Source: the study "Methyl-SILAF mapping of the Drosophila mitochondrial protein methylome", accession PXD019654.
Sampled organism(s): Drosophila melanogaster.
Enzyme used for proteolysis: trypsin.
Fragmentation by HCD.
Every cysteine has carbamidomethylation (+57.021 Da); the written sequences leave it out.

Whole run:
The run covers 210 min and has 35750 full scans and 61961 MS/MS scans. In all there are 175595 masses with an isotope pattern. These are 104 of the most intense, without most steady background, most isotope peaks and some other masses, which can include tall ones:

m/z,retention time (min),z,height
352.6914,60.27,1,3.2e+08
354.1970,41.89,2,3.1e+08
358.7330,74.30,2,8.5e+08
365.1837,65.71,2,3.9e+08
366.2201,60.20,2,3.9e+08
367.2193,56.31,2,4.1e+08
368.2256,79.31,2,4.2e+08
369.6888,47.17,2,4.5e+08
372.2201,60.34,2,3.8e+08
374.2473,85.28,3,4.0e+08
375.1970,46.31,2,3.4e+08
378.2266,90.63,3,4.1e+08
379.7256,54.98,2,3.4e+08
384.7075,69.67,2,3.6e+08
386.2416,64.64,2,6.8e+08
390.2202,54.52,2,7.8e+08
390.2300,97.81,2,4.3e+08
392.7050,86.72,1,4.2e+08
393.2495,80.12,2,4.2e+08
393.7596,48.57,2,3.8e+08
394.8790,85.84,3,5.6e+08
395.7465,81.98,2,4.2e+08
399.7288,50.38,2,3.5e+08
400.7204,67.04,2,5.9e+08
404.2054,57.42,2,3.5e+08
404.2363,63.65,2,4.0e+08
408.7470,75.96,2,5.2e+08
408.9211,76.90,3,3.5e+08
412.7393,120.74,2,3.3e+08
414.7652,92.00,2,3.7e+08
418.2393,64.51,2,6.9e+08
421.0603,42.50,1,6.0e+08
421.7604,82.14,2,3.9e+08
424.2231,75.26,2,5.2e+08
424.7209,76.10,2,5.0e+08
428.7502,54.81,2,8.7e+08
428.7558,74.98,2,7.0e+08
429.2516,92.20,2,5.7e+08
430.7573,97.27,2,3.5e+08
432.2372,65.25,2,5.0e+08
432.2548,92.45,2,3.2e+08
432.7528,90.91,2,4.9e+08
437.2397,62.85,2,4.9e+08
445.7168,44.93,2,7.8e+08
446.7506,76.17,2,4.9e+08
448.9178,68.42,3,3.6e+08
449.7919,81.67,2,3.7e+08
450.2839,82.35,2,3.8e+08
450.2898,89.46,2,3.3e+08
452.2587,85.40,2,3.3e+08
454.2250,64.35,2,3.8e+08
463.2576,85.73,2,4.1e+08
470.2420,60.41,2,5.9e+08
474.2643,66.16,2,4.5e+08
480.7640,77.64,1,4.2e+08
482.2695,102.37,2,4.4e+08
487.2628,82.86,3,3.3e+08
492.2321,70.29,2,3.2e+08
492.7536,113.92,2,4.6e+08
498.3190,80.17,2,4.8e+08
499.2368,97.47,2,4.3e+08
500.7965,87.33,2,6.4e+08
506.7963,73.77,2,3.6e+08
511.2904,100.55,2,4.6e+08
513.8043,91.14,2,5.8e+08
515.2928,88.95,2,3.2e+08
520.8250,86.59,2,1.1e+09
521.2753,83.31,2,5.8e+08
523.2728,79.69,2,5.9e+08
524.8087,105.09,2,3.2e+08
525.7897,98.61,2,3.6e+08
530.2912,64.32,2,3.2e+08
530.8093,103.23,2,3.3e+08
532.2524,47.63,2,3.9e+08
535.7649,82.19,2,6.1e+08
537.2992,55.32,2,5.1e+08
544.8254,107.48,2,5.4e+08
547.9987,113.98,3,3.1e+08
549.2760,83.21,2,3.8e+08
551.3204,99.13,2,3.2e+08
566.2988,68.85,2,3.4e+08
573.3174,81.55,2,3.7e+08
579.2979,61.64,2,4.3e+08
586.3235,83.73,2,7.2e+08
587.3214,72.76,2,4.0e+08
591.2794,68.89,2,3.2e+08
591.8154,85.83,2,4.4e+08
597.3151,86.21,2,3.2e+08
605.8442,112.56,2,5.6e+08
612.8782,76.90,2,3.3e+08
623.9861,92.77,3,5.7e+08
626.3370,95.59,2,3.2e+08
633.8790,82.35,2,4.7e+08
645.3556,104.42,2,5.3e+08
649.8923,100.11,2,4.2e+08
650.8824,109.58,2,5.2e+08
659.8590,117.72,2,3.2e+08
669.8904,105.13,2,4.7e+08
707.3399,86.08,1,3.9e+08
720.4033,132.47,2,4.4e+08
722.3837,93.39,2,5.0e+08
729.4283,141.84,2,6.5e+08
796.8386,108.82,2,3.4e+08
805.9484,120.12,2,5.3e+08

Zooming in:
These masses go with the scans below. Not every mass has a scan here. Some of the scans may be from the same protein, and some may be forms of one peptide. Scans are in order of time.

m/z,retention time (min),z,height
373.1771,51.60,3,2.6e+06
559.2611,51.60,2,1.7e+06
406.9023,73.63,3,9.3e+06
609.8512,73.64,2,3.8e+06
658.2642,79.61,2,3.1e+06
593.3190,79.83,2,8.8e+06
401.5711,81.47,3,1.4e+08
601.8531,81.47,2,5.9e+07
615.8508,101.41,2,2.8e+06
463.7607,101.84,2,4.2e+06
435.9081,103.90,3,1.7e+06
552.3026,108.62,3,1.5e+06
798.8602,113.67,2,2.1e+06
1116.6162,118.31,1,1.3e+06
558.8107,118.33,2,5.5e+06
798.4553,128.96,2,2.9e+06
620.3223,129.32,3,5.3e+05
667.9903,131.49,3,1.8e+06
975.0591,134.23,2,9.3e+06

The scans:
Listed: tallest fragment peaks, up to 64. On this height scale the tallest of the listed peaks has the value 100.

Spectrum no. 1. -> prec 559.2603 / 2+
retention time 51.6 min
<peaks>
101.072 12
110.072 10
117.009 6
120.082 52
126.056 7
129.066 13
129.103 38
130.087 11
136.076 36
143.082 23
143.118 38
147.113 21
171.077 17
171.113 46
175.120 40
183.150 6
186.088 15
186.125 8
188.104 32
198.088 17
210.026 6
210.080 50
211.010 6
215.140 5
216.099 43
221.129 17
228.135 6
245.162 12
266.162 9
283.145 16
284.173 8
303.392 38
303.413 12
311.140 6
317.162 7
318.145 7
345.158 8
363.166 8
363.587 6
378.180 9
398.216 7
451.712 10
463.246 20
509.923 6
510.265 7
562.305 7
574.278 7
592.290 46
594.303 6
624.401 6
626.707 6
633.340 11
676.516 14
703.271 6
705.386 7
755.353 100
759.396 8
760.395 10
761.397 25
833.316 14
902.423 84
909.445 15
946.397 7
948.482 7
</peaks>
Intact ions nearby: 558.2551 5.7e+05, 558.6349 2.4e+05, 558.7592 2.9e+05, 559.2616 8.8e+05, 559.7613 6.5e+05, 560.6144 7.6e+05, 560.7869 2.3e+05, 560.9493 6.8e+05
Assignment: NTFYECKR (confidence 0.99)
Source protein: Cytochrome c oxidase assembly factor 5 (Dmel\CG13018, Q4V429)
Peak labels: 120.082 [imm F]; 136.076 [imm Y]; 175.120 [y1]; 188.104 [a2]; 198.088 [b2-H2O]; 216.099 [b2]; 283.145 [int. FY-CO]; 311.140 [int. FY]; 345.158 [b3-H2O]; 363.166 [b3]; 378.180 [y5++]; 451.712 [y6++]; 463.246 [y3]; 574.278 [y4-H2O]; 592.290 [y4]; 755.353 [y5]; 902.423 [y6]

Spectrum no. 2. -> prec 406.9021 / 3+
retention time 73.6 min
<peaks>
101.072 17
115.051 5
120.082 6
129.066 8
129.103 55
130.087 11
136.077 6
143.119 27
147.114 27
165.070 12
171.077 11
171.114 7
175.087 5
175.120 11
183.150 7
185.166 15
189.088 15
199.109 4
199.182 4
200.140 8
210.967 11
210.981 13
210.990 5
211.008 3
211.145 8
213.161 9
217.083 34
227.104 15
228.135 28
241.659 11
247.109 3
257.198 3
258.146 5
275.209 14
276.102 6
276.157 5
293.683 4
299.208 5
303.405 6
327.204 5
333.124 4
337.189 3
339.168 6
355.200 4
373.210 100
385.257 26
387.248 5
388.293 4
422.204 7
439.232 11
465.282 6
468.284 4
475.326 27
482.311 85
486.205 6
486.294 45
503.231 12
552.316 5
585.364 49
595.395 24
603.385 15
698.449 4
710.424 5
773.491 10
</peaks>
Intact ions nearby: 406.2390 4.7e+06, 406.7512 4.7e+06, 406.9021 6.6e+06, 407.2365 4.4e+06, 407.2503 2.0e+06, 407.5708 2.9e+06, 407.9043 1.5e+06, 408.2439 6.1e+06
Assignment: M[Oxidation]QGLGLQSLKK (confidence 0.99)
Source protein: GEO09626p1 (ND-MLRQ, Q8SYJ2)
Peak labels: 101.072 [imm Q]; 129.103 [y1-H2O]; 130.087 [y1-NH3]; 147.114 [y1]; 257.198 [y2-H2O]; 275.209 [y2]; 276.102 [b2]; 293.683 [y5-NH3++]; 333.124 [b3]; 387.248 [y7++]; 388.293 [y3]; 439.232 [b5-CH4SO]; 475.326 [y4]; 486.205 [b5-NH3]; 503.231 [b5]; 552.316 [b6-CH4SO]; 603.385 [y5]; 773.491 [y7]
Apparently also in the isolation window: GGIVLPEK, charge 2, m/z 406.75; its peaks: 115.051 [b2]; 228.135 [b3]; 276.157 [y2]; 327.204 [b4]; 373.210 [y3]; 486.294 [y4]; 585.364 [y5]; 698.449 [y6]

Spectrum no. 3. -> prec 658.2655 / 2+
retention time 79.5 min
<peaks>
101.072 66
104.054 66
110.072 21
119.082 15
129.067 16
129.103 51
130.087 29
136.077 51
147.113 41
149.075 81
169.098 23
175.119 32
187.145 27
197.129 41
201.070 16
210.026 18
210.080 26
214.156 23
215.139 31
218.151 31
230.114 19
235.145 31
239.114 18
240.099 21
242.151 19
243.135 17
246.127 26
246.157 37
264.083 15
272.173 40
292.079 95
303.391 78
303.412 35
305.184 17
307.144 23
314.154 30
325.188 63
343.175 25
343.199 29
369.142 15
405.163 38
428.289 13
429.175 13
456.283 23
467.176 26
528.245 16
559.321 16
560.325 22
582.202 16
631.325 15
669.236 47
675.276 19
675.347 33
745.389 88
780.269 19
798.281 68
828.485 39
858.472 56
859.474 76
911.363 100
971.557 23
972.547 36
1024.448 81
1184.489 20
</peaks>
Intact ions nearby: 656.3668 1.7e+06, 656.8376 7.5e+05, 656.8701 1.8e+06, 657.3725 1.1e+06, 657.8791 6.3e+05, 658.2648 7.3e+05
Assignment: MCLLESDCCK (confidence 0.99)
Source protein: Cytochrome c oxidase assembly factor 5 (Dmel\CG13018, Q4V429)
Peak labels: 104.054 [imm M]; 129.103 [y1-H2O]; 130.087 [y1-NH3]; 147.113 [y1]; 264.083 [a2]; 292.079 [b2]; 307.144 [y2]; 405.163 [b3]; 467.176 [y3]; 582.202 [y4]; 669.236 [y5]; 780.269 [y6-H2O]; 798.281 [y6]; 911.363 [y7]; 1024.448 [y8]; 1184.489 [y9]
Apparently also in the isolation window: LTQLIADNQVAK, charge 2, m/z 657.37; its peaks: 215.139 [b2]; 218.151 [y2]; 343.199 [b3]; 456.283 [b4]; 559.321 [y5]; 745.389 [y7]; 858.472 [y8]; 971.557 [y9]

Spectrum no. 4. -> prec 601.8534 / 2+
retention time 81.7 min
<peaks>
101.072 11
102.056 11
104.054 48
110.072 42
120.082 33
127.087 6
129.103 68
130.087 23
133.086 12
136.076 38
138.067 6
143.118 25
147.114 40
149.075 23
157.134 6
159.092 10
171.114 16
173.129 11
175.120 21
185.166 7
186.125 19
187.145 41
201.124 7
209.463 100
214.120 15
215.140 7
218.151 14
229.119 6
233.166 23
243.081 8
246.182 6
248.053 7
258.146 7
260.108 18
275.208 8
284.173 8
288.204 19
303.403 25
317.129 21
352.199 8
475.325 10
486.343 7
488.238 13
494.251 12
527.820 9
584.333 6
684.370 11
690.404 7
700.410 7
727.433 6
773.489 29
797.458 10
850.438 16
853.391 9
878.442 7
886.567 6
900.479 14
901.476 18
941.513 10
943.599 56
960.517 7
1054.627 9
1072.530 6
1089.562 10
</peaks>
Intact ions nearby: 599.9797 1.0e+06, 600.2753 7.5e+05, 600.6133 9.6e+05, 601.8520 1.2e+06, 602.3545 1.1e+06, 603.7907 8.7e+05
Compared with scan 2, the neutral mass is about 15.99 Da lighter. Shared peaks include that scan's y1, y2, y4 and y7. Moved by the same mass: scan 2's b2 to 260.108, b3 to 317.129.
Assignment: MQGLGLQSLKK (confidence 0.99)
Source protein: GEO09626p1 (ND-MLRQ, Q8SYJ2)
Peak labels: 101.072 [imm Q]; 104.054 [imm M]; 129.103 [y1-H2O]; 130.087 [y1-NH3]; 147.114 [y1]; 243.081 [b2-NH3]; 260.108 [b2]; 275.208 [y2]; 317.129 [b3]; 475.325 [y4]; 527.820 [y10-NH3++]; 773.489 [y7]; 886.567 [y8]; 943.599 [y9]; 1054.627 [y10-NH3]

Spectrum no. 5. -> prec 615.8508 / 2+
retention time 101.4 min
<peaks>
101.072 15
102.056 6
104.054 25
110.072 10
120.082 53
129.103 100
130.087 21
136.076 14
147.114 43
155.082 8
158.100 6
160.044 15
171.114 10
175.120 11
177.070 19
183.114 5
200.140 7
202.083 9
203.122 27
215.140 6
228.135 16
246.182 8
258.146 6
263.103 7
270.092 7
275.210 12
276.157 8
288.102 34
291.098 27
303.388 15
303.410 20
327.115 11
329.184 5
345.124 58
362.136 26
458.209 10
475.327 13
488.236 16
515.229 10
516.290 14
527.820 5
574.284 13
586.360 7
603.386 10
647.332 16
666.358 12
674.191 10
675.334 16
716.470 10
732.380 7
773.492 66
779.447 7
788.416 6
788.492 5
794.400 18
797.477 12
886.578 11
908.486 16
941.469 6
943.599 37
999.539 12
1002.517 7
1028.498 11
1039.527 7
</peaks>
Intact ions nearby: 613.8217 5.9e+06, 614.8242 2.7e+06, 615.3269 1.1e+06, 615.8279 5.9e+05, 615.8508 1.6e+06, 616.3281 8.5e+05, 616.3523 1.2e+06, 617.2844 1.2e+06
Compared with scan 4, this peptide measures about 27.99 Da heavier. Recurring here: that scan's y1, y2, y4, y7, y8 and y9. Moved by the same mass: that scan's b2 to 288.102, b3 to 345.124.
Assignment: [Formyl]-MQGLGLQSLKK (confidence 0.90)
Source protein: GEO09626p1 (ND-MLRQ, Q8SYJ2)
Peak labels: 101.072 [imm Q]; 104.054 [imm M]; 129.103 [y1-H2O]; 130.087 [y1-NH3]; 147.114 [y1]; 160.044 [b1]; 228.135 [int. GLG]; 270.092 [b2-H2O]; 275.210 [y2]; 288.102 [b2]; 327.115 [b3-H2O]; 329.184 [int. LQS]; 345.124 [b3]; 458.209 [b4]; 475.327 [y4]; 515.229 [b5]; 527.820 [y10-NH3++]; 586.360 [y5-NH3]; 603.386 [y5]; 716.470 [y6]; 773.492 [y7]; 886.578 [y8]; 943.599 [y9]

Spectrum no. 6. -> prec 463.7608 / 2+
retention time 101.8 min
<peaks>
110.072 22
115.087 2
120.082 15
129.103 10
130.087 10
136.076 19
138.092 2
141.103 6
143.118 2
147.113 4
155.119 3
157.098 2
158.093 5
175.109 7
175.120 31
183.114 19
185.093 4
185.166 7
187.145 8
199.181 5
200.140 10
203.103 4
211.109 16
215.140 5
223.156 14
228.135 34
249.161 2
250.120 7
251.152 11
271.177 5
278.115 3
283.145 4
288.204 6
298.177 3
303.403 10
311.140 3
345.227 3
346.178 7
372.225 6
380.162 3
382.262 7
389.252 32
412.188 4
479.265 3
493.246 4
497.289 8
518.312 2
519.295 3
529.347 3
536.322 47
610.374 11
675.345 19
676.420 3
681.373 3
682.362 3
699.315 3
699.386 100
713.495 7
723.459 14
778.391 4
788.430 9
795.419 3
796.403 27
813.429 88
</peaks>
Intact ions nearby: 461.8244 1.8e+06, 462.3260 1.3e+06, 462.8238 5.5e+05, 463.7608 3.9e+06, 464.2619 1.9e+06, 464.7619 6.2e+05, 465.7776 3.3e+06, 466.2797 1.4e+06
Assignment: INYFTLR (confidence 0.99)
Source protein: Evolutionarily conserved signaling intermediate in Toll pathway, mitochondrial (ECSIT, Q9U6M0)
Peak labels: 120.082 [imm F]; 136.076 [imm Y]; 158.093 [y1-NH3]; 175.120 [y1]; 187.145 [int. TL-CO]; 200.140 [a2]; 211.109 [b2-NH3]; 215.140 [int. TL]; 228.135 [b2]; 250.120 [int. NY-CO]; 271.177 [y2-NH3]; 278.115 [int. NY]; 283.145 [int. YF-CO]; 288.204 [y2]; 311.140 [int. YF]; 372.225 [y3-NH3]; 389.252 [y3]; 412.188 [int. YFT]; 518.312 [y4-H2O]; 519.295 [y4-NH3]; 536.322 [y4]; 681.373 [y5-H2O]; 682.362 [y5-NH3]; 699.386 [y5]; 795.419 [y6-H2O]; 796.403 [y6-NH3]; 813.429 [y6]

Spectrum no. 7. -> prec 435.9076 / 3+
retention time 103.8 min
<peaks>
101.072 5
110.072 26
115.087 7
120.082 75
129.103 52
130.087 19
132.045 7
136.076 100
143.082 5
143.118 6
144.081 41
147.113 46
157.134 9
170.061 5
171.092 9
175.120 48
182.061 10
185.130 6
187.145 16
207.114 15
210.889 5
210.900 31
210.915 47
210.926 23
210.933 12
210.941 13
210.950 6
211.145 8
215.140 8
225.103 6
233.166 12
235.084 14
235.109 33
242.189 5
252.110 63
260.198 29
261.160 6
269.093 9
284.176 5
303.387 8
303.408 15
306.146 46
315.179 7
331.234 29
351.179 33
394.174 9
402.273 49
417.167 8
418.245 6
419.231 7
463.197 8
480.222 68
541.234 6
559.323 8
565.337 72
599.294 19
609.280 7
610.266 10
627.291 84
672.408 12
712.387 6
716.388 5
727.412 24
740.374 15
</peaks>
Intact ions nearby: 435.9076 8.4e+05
Assignment: NHVEFIYAALK at M+1 (confidence 0.99)
Source protein: Evolutionarily conserved signaling intermediate in Toll pathway, mitochondrial (ECSIT, Q9U6M0)
Peak labels: 110.072 [imm H]; 115.087 [int. AA-CO]; 120.082 [imm F]; 129.103 [y1-H2O]; 130.087 [y1-NH3]; 136.076 [imm Y]; 143.082 [int. AA]; 147.113 [y1]; 157.134 [int. AL-CO]; 185.130 [int. AL]; 207.114 [int. YA-CO]; 233.166 [int. FI-CO]; 235.084 [b2-NH3]; 235.109 [int. YA]; 242.189 [y2-H2O]; 252.110 [b2]; 260.198 [y2]; 261.160 [int. FI]; 306.146 [int. YAA]; 331.234 [y3]; 351.179 [b3]; 402.273 [y4]; 419.231 [int. IYAA]; 463.197 [b4-NH3]; 480.222 [b4]; 565.337 [y5]; 599.294 [a5]; 609.280 [b5-H2O]; 610.266 [b5-NH3]; 627.291 [b5]; 740.374 [b6]

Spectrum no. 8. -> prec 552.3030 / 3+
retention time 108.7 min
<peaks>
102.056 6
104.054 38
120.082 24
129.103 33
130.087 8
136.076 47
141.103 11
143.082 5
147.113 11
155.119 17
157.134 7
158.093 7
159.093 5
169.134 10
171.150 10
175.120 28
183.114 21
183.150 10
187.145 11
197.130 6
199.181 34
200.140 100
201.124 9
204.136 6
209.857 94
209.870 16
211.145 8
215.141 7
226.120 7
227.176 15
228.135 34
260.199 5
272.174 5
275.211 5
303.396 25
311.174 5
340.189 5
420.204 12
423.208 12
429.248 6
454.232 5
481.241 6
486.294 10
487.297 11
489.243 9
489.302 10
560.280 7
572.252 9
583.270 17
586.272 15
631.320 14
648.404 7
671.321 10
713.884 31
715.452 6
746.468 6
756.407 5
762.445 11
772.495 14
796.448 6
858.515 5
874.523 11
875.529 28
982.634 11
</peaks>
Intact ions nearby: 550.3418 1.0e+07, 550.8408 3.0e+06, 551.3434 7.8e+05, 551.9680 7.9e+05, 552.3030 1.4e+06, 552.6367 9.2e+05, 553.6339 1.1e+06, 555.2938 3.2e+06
Assignment: NLPALRNPFAAAQDR at M+1 (confidence 0.85); alternatively none of these (confidence 0.15)
Source protein: Evolutionarily conserved signaling intermediate in Toll pathway, mitochondrial (ECSIT, Q9U6M0)
Peak labels: 120.082 [imm F]; 158.093 [y1-NH3]; 175.120 [y1]; 200.140 [a2]; 228.135 [b2]; 489.243 [y4]; 560.280 [y5]; 631.320 [y6]; 713.884 [y13++]

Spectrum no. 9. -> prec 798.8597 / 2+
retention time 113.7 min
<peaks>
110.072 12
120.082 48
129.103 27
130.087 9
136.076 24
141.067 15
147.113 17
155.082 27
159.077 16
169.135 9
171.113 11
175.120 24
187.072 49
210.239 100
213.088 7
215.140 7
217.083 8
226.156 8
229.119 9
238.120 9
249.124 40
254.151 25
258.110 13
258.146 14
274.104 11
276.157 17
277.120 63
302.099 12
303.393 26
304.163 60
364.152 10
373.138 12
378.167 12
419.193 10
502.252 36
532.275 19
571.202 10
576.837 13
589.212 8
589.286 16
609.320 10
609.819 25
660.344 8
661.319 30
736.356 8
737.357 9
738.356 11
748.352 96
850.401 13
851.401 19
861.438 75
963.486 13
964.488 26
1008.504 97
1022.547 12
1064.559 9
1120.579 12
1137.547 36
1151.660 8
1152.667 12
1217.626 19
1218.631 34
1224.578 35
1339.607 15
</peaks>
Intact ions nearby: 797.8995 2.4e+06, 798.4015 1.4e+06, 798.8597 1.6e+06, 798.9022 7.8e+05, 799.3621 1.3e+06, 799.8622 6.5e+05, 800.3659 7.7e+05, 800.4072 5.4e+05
Assignment: ADADSEFLSELDER (confidence 0.99)
Source protein: Evolutionarily conserved signaling intermediate in Toll pathway, mitochondrial (ECSIT, Q9U6M0)
Peak labels: 120.082 [imm F]; 159.077 [a2]; 175.120 [y1]; 187.072 [b2]; 217.083 [int. SE]; 229.119 [int. LD]; 258.110 [b3]; 274.104 [int. ADS]; 302.099 [int. DAD]; 304.163 [y2]; 364.152 [int. SEF]; 373.138 [b4]; 419.193 [y3]; 532.275 [y4]; 571.202 [b6-H2O]; 589.212 [b6]; 661.319 [y5]; 748.352 [y6]; 861.438 [y7]; 1008.504 [y8]; 1137.547 [y9]; 1224.578 [y10]; 1339.607 [y11]
Apparently also in the isolation window: FETPGVLNFSPEEK, charge 2, m/z 797.40; its peaks: 147.113 [y1]; 276.157 [y2]; 277.120 [b2]; 378.167 [b3]; 502.252 [y4]; 589.286 [y5]; 736.356 [y6]; 850.401 [y7]; 963.486 [y8]

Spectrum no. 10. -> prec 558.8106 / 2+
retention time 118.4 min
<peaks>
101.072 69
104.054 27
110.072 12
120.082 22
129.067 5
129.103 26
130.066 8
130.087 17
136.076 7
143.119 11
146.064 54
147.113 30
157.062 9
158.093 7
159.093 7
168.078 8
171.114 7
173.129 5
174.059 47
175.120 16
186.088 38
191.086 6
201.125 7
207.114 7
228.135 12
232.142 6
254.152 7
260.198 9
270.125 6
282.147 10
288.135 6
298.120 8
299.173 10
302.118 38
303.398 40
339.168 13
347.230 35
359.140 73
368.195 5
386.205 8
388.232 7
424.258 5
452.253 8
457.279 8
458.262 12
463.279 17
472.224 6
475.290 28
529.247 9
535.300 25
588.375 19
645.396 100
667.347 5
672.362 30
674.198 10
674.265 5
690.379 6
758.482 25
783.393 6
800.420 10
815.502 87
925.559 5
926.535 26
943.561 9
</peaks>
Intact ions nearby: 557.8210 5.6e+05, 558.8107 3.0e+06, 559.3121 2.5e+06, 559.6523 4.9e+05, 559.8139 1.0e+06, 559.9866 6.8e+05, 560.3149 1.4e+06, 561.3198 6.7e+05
Assignment: [Acetyl]-MQGLGLQSLK (confidence 0.99)
Source protein: GEO09626p1 (ND-MLRQ, Q8SYJ2)
Peak labels: 101.072 [imm Q]; 104.054 [imm M]; 129.103 [y1-H2O]; 130.087 [y1-NH3]; 143.119 [int. GL-CO]; 146.064 [a1]; 147.113 [y1]; 158.093 [int. QG-CO]; 171.114 [int. GL]; 173.129 [int. SL-CO]; 174.059 [b1]; 186.088 [int. QG]; 201.125 [int. SL]; 228.135 [int. GLG]; 260.198 [y2]; 299.173 [int. QGL]; 302.118 [b2]; 347.230 [y3]; 359.140 [b3]; 386.205 [int. GLQS]; 457.279 [y4-H2O]; 458.262 [y4-NH3]; 463.279 [y9-H2O++]; 472.224 [b4]; 475.290 [y4]; 529.247 [b5]; 588.375 [y5]; 645.396 [y6]; 758.482 [y7]; 815.502 [y8]; 925.559 [y9-H2O]; 926.535 [y9-NH3]; 943.561 [y9]

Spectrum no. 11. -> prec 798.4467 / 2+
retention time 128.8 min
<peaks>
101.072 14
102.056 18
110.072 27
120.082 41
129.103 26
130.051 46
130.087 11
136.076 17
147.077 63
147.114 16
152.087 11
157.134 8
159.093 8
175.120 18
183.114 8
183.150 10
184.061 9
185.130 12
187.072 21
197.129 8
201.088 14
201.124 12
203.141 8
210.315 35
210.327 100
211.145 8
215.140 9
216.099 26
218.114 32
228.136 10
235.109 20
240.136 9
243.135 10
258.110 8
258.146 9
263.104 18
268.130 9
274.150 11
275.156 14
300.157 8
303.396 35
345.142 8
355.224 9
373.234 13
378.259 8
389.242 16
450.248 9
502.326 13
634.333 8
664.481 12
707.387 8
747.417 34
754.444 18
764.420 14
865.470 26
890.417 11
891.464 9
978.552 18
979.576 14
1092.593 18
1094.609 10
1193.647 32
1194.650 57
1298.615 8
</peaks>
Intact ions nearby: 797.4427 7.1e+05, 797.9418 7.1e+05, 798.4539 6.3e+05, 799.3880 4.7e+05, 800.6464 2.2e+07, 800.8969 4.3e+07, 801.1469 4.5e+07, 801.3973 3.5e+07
Assignment: unassigned

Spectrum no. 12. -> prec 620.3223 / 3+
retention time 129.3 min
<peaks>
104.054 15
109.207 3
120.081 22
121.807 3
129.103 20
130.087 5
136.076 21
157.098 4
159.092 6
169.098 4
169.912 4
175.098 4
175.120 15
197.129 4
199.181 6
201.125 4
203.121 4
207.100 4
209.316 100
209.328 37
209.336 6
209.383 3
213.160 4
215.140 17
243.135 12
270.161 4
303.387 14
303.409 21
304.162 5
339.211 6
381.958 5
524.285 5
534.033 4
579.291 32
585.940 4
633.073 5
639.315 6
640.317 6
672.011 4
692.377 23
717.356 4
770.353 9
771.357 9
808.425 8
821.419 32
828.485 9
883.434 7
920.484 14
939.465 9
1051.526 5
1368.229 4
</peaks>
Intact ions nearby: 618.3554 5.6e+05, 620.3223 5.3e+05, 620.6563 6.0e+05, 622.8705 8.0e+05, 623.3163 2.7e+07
Assignment: TKNSYLTMVEIFQER (confidence 0.99)
Source protein: Evolutionarily conserved signaling intermediate in Toll pathway, mitochondrial (ECSIT, Q9U6M0)
Peak labels: 104.054 [imm M]; 120.081 [imm F]; 136.076 [imm Y]; 175.120 [y1]; 304.162 [y2]; 579.291 [y4]; 692.377 [y5]; 808.425 [b7]; 821.419 [y6]; 920.484 [y7]; 939.465 [b8]; 1051.526 [y8]

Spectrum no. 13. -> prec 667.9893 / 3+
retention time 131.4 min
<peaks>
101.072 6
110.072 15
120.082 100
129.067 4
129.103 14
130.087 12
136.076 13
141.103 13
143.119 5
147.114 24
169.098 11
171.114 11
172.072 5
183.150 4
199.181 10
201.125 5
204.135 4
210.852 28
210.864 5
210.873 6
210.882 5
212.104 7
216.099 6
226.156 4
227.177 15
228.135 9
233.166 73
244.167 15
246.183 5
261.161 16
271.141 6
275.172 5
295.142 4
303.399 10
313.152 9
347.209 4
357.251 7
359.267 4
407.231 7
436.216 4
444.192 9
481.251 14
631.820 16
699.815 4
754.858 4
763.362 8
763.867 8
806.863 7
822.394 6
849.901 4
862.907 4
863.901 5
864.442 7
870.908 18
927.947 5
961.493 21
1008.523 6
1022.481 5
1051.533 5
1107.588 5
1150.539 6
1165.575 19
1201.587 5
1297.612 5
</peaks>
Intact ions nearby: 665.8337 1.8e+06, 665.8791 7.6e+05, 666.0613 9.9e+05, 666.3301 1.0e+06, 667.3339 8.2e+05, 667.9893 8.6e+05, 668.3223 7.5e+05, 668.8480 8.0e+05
Assignment: FIPTNMFQAEFMHYPK at M+1 (confidence 0.99)
Source protein: Evolutionarily conserved signaling intermediate in Toll pathway, mitochondrial (ECSIT, Q9U6M0)
Peak labels: 101.072 [imm Q]; 110.072 [imm H]; 120.082 [imm F]; 129.103 [y1-H2O]; 130.087 [y1-NH3]; 136.076 [imm Y]; 147.114 [y1]; 216.099 [int. TN]; 226.156 [y2-H2O]; 233.166 [a2]; 244.167 [y2]; 261.161 [b2]; 295.142 [int. PTN-H2O]; 313.152 [int. PTN]; 407.231 [y3]; 444.192 [int. PTNM]; 822.394 [y6]; 870.908 [y14++]; 1022.481 [y8]; 1150.539 [y9]; 1297.612 [y10]

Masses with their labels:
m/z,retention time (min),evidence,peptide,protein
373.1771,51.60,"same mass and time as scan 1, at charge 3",NTFYECKR,Cytochrome c oxidase assembly factor 5 (Q4V429)
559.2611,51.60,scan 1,NTFYECKR,Cytochrome c oxidase assembly factor 5 (Q4V429)
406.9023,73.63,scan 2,M[Oxidation]QGLGLQSLKK,ND-MLRQ
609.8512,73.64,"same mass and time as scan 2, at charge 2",M[Oxidation]QGLGLQSLKK,ND-MLRQ
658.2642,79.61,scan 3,MCLLESDCCK,Cytochrome c oxidase assembly factor 5 (Q4V429)
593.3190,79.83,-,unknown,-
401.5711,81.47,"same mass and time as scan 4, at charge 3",MQGLGLQSLKK,ND-MLRQ
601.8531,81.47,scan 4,MQGLGLQSLKK,ND-MLRQ
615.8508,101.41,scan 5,[Formyl]-MQGLGLQSLKK,ND-MLRQ
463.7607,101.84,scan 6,INYFTLR,ECSIT
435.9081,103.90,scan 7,NHVEFIYAALK at M+1,ECSIT
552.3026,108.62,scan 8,NLPALRNPFAAAQDR at M+1,ECSIT
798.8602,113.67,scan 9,ADADSEFLSELDER,ECSIT
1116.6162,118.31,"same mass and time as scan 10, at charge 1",[Acetyl]-MQGLGLQSLK,ND-MLRQ
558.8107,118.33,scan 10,[Acetyl]-MQGLGLQSLK,ND-MLRQ
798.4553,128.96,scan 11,unknown,-
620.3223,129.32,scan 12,TKNSYLTMVEIFQER,ECSIT
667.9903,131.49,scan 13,FIPTNMFQAEFMHYPK at M+1,ECSIT
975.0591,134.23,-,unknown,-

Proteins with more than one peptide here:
- Scans 1 and 3: 2 peptides of Cytochrome c oxidase assembly factor 5 (Dmel\CG13018, Q4V429). These scans cover residues 25-34 and 57-64 of its 79 residues.
- Scans 2, 4, 5 and 10: 2 peptides of GEO09626p1 (ND-MLRQ, Q8SYJ2). These scans cover residues 1-11 of its 83 residues.
- Scans 6, 7, 8, 9, 12 and 13: 6 peptides of Evolutionarily conserved signaling intermediate in Toll pathway, mitochondrial (ECSIT, Q9U6M0). These scans cover residues 50-79, 85-95, 121-136 and 276-296 of its 409 residues.